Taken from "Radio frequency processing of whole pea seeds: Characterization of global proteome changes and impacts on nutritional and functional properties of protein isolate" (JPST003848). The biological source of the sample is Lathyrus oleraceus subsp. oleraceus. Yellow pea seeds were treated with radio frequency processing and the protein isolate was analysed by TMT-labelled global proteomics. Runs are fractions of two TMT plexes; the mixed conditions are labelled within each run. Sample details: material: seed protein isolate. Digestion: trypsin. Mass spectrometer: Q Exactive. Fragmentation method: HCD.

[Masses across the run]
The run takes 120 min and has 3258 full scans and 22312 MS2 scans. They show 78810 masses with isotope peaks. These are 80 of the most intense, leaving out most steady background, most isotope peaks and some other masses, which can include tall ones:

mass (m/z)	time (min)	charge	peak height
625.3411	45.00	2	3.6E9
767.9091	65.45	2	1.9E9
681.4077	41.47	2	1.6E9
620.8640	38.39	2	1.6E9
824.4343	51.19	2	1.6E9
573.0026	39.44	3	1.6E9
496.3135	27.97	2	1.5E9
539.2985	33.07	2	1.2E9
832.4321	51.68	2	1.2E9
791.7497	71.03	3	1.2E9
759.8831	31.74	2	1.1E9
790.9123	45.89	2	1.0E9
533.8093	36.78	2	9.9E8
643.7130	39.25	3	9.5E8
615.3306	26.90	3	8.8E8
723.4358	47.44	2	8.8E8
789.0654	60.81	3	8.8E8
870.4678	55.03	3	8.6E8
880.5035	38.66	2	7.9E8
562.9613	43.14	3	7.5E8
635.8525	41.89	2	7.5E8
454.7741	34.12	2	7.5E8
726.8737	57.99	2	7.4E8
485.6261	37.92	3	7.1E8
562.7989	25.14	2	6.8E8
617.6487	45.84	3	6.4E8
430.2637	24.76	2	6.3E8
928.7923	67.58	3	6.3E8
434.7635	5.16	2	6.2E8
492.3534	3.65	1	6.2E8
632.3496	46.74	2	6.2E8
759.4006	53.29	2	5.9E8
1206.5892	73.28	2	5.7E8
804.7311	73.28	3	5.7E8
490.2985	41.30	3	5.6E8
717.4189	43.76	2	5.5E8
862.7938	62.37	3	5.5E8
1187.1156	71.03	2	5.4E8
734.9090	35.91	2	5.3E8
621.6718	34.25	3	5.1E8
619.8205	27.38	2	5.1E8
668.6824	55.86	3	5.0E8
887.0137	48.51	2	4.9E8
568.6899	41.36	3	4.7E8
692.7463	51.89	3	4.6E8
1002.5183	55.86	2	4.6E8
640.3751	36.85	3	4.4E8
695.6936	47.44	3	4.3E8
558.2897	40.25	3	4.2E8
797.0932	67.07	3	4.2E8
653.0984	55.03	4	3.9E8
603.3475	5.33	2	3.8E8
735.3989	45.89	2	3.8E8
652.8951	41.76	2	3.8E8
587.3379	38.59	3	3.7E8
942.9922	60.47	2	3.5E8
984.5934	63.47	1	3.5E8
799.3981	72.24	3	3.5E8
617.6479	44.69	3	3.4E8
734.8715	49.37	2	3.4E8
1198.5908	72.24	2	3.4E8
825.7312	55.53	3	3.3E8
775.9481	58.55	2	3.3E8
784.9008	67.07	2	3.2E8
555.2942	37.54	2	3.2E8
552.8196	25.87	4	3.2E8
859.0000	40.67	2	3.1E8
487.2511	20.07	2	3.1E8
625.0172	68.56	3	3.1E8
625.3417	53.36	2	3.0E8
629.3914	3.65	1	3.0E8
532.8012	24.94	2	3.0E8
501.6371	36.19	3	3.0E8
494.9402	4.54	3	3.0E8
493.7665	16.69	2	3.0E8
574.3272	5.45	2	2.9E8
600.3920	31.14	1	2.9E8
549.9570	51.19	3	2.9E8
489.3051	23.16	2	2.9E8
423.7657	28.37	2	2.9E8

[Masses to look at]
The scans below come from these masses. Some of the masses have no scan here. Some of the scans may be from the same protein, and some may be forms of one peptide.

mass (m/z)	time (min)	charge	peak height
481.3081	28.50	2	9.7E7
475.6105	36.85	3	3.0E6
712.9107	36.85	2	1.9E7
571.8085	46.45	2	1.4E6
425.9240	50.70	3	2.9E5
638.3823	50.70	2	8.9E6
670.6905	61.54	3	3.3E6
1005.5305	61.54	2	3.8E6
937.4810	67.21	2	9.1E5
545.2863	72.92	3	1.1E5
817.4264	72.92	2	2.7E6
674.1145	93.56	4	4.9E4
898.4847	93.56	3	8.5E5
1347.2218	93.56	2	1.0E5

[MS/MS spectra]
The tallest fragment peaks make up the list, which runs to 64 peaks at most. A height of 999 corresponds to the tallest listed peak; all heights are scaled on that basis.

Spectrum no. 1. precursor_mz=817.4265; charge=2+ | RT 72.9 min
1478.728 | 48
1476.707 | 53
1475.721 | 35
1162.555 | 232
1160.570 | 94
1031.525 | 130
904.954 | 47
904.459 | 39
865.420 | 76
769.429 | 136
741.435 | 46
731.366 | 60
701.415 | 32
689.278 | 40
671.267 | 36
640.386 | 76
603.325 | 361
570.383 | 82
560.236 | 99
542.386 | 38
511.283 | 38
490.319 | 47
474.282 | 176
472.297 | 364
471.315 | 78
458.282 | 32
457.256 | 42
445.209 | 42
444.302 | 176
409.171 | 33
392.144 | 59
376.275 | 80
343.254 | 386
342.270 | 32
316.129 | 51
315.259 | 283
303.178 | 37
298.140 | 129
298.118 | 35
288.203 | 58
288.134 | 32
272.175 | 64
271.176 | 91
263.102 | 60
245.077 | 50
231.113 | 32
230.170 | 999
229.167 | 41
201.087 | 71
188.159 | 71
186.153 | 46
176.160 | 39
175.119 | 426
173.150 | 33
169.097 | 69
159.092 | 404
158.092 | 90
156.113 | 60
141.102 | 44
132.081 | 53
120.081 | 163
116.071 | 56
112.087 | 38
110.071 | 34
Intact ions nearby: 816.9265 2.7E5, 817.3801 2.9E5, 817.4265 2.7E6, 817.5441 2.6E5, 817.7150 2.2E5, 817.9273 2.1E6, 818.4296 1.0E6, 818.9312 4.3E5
Matched peaks: y1+ = 175.119 | y2+ = 288.203 | y3+ = 474.282 | y4+ = 603.325 | y6+ = 865.420 | y9+ = 1162.555 | b1+ = 343.254 | b2+ = 472.297 | b4+ = 640.386 | b5+ = 769.429 | b7+ = 1031.525 | b8+ = 1160.570 | y1-NH3+ = 158.092 | y2-NH3+ = 271.176 | y3-NH3+ = 457.256 | a1+ = 315.259 | a2+ = 444.302 | a5+ = 741.435 | internal PA-CO = 141.102 | internal PA = 169.097 | internal AE = 201.087 | internal DE = 245.077 | internal FD = 263.102 | internal EW-CO = 288.134 | internal EW-H2O = 298.118 | internal EPA = 298.140 | internal EW = 316.129 | internal EFD = 392.144 | internal PAEF = 445.209 | internal PAEFD = 560.236 | internal PAEFDE = 689.278 | immonium R-NH3 = 112.087 | immonium F = 120.081 | immonium W = 159.092 | intact tag = 230.170
Best match: [TMT6plex]-LEPAEFDEWIR [0.99]
From: Calcium-binding protein cml13 (KIW84_025253, A0A9D5B8R2)

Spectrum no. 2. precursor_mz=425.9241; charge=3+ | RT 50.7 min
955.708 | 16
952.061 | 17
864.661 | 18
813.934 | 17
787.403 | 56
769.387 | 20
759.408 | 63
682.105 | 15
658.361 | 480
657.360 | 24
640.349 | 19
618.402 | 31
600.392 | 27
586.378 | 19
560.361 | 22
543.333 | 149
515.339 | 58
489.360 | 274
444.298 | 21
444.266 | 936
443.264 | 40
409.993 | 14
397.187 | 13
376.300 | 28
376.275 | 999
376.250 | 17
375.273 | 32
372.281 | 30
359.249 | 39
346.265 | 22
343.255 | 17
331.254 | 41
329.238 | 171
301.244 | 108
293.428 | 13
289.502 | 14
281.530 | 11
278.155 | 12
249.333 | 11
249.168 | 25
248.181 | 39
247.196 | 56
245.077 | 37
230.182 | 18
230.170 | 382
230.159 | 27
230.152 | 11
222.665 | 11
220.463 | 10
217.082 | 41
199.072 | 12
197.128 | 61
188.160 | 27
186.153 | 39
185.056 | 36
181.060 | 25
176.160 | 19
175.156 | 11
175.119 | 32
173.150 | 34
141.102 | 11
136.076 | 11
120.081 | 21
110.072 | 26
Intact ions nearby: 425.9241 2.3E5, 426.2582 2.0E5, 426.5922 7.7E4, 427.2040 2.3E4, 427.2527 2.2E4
Matched peaks: y1+ = 376.275 | y2+ = 489.360 | y3+ = 618.402 | b1+ = 329.238 | b2+ = 444.266 | b3+ = 543.333 | b4+ = 658.361 | b5+ = 787.403 | y1-NH3+ = 359.249 | y3-H2O+ = 600.392 | b4-H2O+ = 640.349 | b5-H2O+ = 769.387 | a1+ = 301.244 | a3+ = 515.339 | a5+ = 759.408 | internal DE-CO = 217.082 | internal DE = 245.077 | intact tag = 230.170
Best match: [TMT6plex]-VDVDELK[TMT6plex] [0.99]
From: Thioredoxin h (KIW84_050489, Q8GUR9)

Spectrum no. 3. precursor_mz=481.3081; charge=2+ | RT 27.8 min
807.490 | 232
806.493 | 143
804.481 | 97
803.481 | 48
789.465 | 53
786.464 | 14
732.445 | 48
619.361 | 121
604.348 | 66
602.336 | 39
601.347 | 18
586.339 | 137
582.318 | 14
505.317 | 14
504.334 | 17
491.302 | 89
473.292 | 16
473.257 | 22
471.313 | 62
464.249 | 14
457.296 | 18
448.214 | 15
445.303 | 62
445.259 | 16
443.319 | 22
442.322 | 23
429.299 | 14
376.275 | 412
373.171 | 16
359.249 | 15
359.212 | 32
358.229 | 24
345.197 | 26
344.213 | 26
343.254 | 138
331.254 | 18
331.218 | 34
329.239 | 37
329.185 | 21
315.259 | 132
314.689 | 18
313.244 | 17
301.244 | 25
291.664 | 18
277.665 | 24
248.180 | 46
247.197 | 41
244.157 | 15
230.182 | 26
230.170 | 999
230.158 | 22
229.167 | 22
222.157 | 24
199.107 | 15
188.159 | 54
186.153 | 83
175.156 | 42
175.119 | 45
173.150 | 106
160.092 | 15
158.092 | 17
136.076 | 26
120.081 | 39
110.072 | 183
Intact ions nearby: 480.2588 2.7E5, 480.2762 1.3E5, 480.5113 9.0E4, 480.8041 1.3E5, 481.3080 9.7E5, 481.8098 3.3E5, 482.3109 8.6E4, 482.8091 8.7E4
Matched peaks: -
Best match: no peptide assigned

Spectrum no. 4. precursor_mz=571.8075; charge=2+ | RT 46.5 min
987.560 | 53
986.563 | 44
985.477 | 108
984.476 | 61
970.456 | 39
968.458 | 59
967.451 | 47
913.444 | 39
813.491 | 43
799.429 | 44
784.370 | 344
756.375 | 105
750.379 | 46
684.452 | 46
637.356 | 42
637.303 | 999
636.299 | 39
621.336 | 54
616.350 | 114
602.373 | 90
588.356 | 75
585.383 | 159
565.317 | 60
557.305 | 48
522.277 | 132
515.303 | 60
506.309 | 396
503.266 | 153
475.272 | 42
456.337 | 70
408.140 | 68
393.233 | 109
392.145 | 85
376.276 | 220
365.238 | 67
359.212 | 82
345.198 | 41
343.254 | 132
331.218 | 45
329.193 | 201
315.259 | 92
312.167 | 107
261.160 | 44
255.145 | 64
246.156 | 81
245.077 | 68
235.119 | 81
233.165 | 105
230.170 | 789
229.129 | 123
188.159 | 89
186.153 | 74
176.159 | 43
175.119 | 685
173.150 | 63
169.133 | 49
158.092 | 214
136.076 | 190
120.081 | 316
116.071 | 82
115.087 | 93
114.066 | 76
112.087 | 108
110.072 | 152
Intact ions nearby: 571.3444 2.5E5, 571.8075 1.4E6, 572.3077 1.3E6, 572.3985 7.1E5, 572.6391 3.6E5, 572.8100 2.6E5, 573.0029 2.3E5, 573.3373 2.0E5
Matched peaks: y1+ = 175.119 | y2+ = 246.156 | y4+ = 506.309 | y5+ = 621.336 | y6+ = 750.379 | b1+ = 393.233 | b2+ = 522.277 | b3+ = 637.303 | b4+ = 784.370 | y1-NH3+ = 158.092 | y2-NH3+ = 229.129 | a1+ = 365.238 | a4+ = 756.375 | internal FI-CO = 233.165 | internal ED = 245.077 | internal FI = 261.160 | internal EDF = 392.145 | immonium R-NH3 = 112.087 | immonium F = 120.081 | immonium Y = 136.076 | intact tag = 230.170
Best match: [TMT6plex]-YEDFIAR [0.99]
From: Calcium-binding protein cml13 (KIW84_025253, A0A9D5B8R2)
Probably co-isolated: [TMT6plex]-LIEVEGPR, charge 2, m/z 571.34; its peaks: y3+ = 329.193 | b2+ = 456.337 | y5+ = 557.305 | b3+ = 585.383 | b4+ = 684.452 | y7+ = 799.429 | b5+ = 813.491

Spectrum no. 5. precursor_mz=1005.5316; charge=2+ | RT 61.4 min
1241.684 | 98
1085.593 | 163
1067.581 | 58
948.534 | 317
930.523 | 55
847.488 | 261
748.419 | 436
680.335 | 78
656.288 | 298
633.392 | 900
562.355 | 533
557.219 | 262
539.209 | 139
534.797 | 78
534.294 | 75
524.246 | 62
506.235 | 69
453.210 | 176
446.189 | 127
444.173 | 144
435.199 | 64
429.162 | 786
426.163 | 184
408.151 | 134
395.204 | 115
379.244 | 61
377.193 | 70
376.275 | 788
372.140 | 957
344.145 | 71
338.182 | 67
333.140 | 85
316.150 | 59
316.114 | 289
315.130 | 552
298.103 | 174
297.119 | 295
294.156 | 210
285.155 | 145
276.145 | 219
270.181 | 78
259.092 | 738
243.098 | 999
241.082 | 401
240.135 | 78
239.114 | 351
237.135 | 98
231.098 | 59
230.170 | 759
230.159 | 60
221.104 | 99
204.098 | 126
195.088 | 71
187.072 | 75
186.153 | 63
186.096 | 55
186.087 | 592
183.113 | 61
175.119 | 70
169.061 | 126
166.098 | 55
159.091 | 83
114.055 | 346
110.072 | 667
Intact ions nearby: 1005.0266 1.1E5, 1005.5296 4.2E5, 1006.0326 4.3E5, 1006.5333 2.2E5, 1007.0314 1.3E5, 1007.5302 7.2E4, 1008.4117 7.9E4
Matched peaks: y1+ = 376.275 | y2+ = 562.355 | y3+ = 633.392 | y4+ = 748.419 | y5+ = 847.488 | y6+ = 948.534 | y7+ = 1085.593 | y9+ = 1241.684 | b1+ = 114.055 | b2+ = 243.098 | b3+ = 372.140 | b4+ = 429.162 | b5+ = 557.219 | b6+ = 656.288 | y6-H2O+ = 930.523 | y7-H2O+ = 1067.581 | b5-H2O+ = 539.209 | b13-H2O++ = 680.335 | a3+ = 344.145 | internal EG-H2O = 169.061 | internal GQ = 186.087 | internal EG = 187.072 | internal HT-H2O = 221.104 | internal EE-CO = 231.098 | internal VH = 237.135 | internal HT = 239.114 | internal EE-H2O = 241.082 | internal EE = 259.092 | internal VIG = 270.181 | internal GQV = 285.155 | internal GVH = 294.156 | internal EGQ-H2O = 297.119 | internal EEG-H2O = 298.103 | internal EGQ = 315.130 | internal EEG = 316.114 | internal TVD = 316.150 | internal VHT = 338.182 | internal GVHT = 395.204 | internal EEGQ = 444.173 | internal HTVD = 453.210 | immonium H = 110.072 | immonium W = 159.091 | intact tag = 230.170
Best match: [Acetyl]-AEEGQVIGVHTVDAWK[TMT6plex] [0.99]
From: Thioredoxin h (KIW84_050489, Q8GUR9)

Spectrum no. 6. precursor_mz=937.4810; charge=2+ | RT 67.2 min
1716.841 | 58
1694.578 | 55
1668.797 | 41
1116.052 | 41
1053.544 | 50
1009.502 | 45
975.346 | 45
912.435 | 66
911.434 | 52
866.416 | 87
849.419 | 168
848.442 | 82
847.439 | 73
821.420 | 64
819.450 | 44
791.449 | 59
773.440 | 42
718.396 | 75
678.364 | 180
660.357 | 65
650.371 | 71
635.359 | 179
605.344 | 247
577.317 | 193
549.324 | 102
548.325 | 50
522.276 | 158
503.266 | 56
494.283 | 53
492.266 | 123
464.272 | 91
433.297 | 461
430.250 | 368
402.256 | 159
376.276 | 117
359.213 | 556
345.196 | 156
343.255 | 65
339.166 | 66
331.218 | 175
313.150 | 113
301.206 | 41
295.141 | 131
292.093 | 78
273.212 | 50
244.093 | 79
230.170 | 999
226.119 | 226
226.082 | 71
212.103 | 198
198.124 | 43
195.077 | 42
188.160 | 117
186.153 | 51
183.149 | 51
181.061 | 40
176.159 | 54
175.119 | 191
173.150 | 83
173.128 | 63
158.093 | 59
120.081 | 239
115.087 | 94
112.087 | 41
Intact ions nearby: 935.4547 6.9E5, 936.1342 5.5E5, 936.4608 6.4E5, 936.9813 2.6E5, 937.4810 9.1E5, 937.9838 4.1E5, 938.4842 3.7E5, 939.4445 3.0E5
Matched peaks: y1+ = 376.276 | y2+ = 433.297 | y3+ = 548.325 | y4+ = 605.344 | y6+ = 821.420 | b1+ = 359.213 | b2+ = 430.250 | b3+ = 577.317 | b4+ = 678.364 | b5+ = 791.449 | b7+ = 1053.544 | b4-H2O+ = 660.357 | b5-H2O+ = 773.440 | a1+ = 331.218 | a2+ = 402.256 | a3+ = 549.324 | a4+ = 650.371 | immonium F = 120.081 | intact tag = 230.170
Best match: [TMT6plex]-EAFTLFDTDGDGK[TMT6plex] [0.99]
From: Calcium-binding protein cml13 (KIW84_025253, A0A9D5B8R2)

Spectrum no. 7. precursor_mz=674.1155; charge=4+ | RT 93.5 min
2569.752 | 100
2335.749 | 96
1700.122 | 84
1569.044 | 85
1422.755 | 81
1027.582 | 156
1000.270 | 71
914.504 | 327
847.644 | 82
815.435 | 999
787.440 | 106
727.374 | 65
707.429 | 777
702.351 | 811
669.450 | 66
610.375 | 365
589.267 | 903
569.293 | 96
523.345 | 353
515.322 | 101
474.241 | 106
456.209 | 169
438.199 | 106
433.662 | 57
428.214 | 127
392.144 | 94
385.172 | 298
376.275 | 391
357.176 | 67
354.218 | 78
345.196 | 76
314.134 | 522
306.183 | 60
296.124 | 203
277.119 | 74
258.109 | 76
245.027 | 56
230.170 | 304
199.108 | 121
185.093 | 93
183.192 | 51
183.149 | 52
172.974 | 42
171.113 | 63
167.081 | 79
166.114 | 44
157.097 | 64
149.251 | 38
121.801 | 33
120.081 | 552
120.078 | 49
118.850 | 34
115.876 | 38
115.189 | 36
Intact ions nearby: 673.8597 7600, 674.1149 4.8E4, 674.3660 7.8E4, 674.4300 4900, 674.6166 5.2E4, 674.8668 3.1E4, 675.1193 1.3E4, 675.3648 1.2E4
Matched peaks: y1+ = 376.275 | y2+ = 523.345 | y3+ = 610.375 | y4+ = 707.429 | y4++ = 354.218 | b1+ = 345.196 | b2+ = 474.241 | b3+ = 589.267 | b4+ = 702.351 | b5+ = 815.435 | b6+ = 914.504 | b7+ = 1027.582 | a5+ = 787.440 | internal PS-CO = 157.097 | internal PS-H2O = 167.081 | internal PT-CO = 171.113 | internal PS = 185.093 | internal PT = 199.108 | internal DAA = 258.109 | internal FE = 277.119 | internal PTD-H2O = 296.124 | internal PTD = 314.134 | internal PTDA = 385.172 | internal FED = 392.144 | internal PTDAA = 456.209 | internal PTDAAL = 569.293 | immonium F = 120.081 | intact tag = 230.170
Best match: [TMT6plex]-DEDLLVLPTDAALFEDPSFK[TMT6plex] [0.99]
From: L-ascorbate peroxidase (KIW84_052616, A0A9D4WQH1)

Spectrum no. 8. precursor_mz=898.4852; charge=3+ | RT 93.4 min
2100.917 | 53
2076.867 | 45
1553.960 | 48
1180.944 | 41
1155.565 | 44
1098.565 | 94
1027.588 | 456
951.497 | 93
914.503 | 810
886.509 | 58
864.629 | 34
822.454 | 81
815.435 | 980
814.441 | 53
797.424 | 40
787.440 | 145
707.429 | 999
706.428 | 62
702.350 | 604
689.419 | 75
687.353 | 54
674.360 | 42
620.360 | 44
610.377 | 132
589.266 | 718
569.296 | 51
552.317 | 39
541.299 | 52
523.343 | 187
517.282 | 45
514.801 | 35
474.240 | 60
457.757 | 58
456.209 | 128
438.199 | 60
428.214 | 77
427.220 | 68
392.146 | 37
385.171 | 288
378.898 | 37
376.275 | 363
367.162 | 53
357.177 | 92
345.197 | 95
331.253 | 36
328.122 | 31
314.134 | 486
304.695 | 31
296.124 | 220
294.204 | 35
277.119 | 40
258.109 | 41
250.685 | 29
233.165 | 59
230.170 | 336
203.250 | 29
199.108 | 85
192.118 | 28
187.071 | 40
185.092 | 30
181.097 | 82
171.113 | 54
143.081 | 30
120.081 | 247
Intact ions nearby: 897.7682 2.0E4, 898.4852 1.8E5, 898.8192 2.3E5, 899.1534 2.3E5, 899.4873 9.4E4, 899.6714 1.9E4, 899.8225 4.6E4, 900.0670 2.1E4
Same neutral mass as scan 7, at another charge and at about the same time. Recurring here: scan 7's b4+, b5+, b6+, b7+, y1+, y2+, y3+ and y4+.
Matched peaks: y1+ = 376.275 | y2+ = 523.343 | y3+ = 610.377 | y4+ = 707.429 | y5+ = 822.454 | y6+ = 951.497 | y7+ = 1098.565 | b1+ = 345.197 | b2+ = 474.240 | b3+ = 589.266 | b4+ = 702.350 | b5+ = 815.435 | b6+ = 914.503 | b7+ = 1027.588 | y4-H2O+ = 689.419 | b5-H2O+ = 797.424 | a4+ = 674.360 | a5+ = 787.440 | a6+ = 886.509 | internal AA = 143.081 | internal PT-CO = 171.113 | internal PT-H2O = 181.097 | internal PS = 185.092 | internal DA = 187.071 | internal PT = 199.108 | internal DAA = 258.109 | internal FE = 277.119 | internal PTD-H2O = 296.124 | internal PTD = 314.134 | internal PTDA = 385.171 | internal FED = 392.146 | internal LPTD = 427.220 | internal PTDAA = 456.209 | internal PTDAAL = 569.296 | immonium F = 120.081 | intact tag = 230.170
Best match: [TMT6plex]-DEDLLVLPTDAALFEDPSFK[TMT6plex] [0.99]
From: L-ascorbate peroxidase (KIW84_052616, A0A9D4WQH1)

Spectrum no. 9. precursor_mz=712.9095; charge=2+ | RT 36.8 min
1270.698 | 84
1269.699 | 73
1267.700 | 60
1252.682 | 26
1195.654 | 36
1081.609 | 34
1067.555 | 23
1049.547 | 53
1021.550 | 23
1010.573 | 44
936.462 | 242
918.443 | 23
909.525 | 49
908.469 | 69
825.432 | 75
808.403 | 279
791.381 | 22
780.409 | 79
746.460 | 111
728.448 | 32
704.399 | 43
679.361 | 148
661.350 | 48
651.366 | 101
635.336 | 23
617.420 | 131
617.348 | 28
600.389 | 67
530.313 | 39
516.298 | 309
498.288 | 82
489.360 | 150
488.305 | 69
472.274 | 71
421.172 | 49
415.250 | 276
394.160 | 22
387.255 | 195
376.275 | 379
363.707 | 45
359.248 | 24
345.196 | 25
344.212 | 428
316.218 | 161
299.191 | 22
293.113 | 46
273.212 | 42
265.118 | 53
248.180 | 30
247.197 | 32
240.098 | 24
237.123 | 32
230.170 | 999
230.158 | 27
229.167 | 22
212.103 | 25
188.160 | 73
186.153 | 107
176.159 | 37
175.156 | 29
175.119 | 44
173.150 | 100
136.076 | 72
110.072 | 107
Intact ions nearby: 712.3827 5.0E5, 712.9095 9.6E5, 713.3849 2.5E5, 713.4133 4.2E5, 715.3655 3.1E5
Matched peaks: y1+ = 376.275 | y2+ = 489.360 | y3+ = 617.420 | y4+ = 746.460 | y5+ = 909.525 | y6+ = 1010.573 | y7+ = 1081.609 | b1+ = 344.212 | b2+ = 415.250 | b3+ = 516.298 | b4+ = 679.361 | b5+ = 808.403 | b6+ = 936.462 | b7+ = 1049.547 | y1-NH3+ = 359.248 | y3-NH3+ = 600.389 | y4-H2O+ = 728.448 | b3-H2O+ = 498.288 | b4-H2O+ = 661.350 | b5-NH3+ = 791.381 | b6-H2O+ = 918.443 | a1+ = 316.218 | a2+ = 387.255 | a3+ = 488.305 | a4+ = 651.366 | a5+ = 780.409 | a6+ = 908.469 | a7+ = 1021.550 | precursor-NH3++ = 704.399 | internal TY-CO = 237.123 | internal TY = 265.118 | internal YE = 293.113 | internal TYE = 394.160 | internal YEQ = 421.172 | immonium Y = 136.076 | intact tag = 230.170
Best match: [TMT6plex]-NATYEQIK[TMT6plex] [0.99]
From: Glyceraldehyde-3-phosphate dehydrogenase (KIW84_052836, A0A9D4WR48)

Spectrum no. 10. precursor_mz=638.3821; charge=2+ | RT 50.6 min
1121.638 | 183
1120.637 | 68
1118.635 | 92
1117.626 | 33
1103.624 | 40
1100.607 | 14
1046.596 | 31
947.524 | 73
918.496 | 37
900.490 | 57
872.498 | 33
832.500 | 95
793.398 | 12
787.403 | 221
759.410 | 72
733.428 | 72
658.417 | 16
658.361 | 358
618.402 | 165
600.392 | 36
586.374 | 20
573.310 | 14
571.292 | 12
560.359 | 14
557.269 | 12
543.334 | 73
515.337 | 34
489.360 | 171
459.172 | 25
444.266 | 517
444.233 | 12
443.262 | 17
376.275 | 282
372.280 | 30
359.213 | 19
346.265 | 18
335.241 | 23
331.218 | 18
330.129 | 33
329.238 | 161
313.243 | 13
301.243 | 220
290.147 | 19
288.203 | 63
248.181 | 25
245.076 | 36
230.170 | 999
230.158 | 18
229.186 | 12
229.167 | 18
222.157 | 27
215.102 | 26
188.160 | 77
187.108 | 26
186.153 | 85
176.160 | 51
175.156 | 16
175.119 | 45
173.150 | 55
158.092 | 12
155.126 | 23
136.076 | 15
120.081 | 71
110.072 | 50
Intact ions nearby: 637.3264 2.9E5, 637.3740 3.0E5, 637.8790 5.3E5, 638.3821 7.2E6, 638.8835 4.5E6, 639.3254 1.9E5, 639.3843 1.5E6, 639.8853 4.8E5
Same neutral mass as scan 2, at another charge and at about the same time. The peaks in common include that scan's b1+, b2+, b3+, b4+, b5+, y1+, y2+ and y3+.
Matched peaks: y1+ = 376.275 | y2+ = 489.360 | y3+ = 618.402 | y4+ = 733.428 | y5+ = 832.500 | y6+ = 947.524 | b1+ = 329.238 | b2+ = 444.266 | b3+ = 543.334 | b4+ = 658.361 | b5+ = 787.403 | b6+ = 900.490 | y3-H2O+ = 600.392 | a1+ = 301.243 | a3+ = 515.337 | a5+ = 759.410 | a6+ = 872.498 | internal DV-CO = 187.108 | internal DV = 215.102 | internal DE = 245.076 | internal DVD = 330.129 | internal DVDE = 459.172 | intact tag = 230.170
Best match: [TMT6plex]-VDVDELK[TMT6plex] [0.99]
From: Thioredoxin h (KIW84_050489, Q8GUR9)

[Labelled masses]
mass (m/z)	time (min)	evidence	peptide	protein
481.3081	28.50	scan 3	unlabelled	-
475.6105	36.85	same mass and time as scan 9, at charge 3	[TMT6plex]-NATYEQIK[TMT6plex]	Glyceraldehyde-3-phosphate dehydrogenase (A0A9D4WR48)
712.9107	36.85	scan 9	[TMT6plex]-NATYEQIK[TMT6plex]	Glyceraldehyde-3-phosphate dehydrogenase (A0A9D4WR48)
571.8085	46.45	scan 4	[TMT6plex]-YEDFIAR	Calcium-binding protein cml13 (A0A9D5B8R2)
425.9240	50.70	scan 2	[TMT6plex]-VDVDELK[TMT6plex]	Thioredoxin h (Q8GUR9)
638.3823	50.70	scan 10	[TMT6plex]-VDVDELK[TMT6plex]	Thioredoxin h (Q8GUR9)
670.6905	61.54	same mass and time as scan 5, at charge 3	[Acetyl]-AEEGQVIGVHTVDAWK[TMT6plex]	Thioredoxin h (Q8GUR9)
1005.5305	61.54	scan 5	[Acetyl]-AEEGQVIGVHTVDAWK[TMT6plex]	Thioredoxin h (Q8GUR9)
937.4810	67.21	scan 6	[TMT6plex]-EAFTLFDTDGDGK[TMT6plex]	Calcium-binding protein cml13 (A0A9D5B8R2)
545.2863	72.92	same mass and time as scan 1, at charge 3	[TMT6plex]-LEPAEFDEWIR	Calcium-binding protein cml13 (A0A9D5B8R2)
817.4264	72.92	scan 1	[TMT6plex]-LEPAEFDEWIR	Calcium-binding protein cml13 (A0A9D5B8R2)
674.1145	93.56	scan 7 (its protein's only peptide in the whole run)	[TMT6plex]-DEDLLVLPTDAALFEDPSFK[TMT6plex]	L-ascorbate peroxidase (A0A9D4WQH1) (rests on one peptide)
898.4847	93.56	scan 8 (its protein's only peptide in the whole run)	[TMT6plex]-DEDLLVLPTDAALFEDPSFK[TMT6plex]	L-ascorbate peroxidase (A0A9D4WQH1) (rests on one peptide)
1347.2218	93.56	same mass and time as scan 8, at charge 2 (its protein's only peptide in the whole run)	[TMT6plex]-DEDLLVLPTDAALFEDPSFK[TMT6plex]	L-ascorbate peroxidase (A0A9D4WQH1) (rests on one peptide)

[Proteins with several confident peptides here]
- Scans 1, 4 and 6: 3 peptides of Calcium-binding protein cml13 (KIW84_025253, A0A9D5B8R2). These scans cover residues 46-58, 146-156 and 168-174 of its 185 residues.
- Scans 2, 5 and 10: 2 peptides of Thioredoxin h (KIW84_050489, Q8GUR9). These scans cover residues 2-17 and 64-70 of its 113 residues.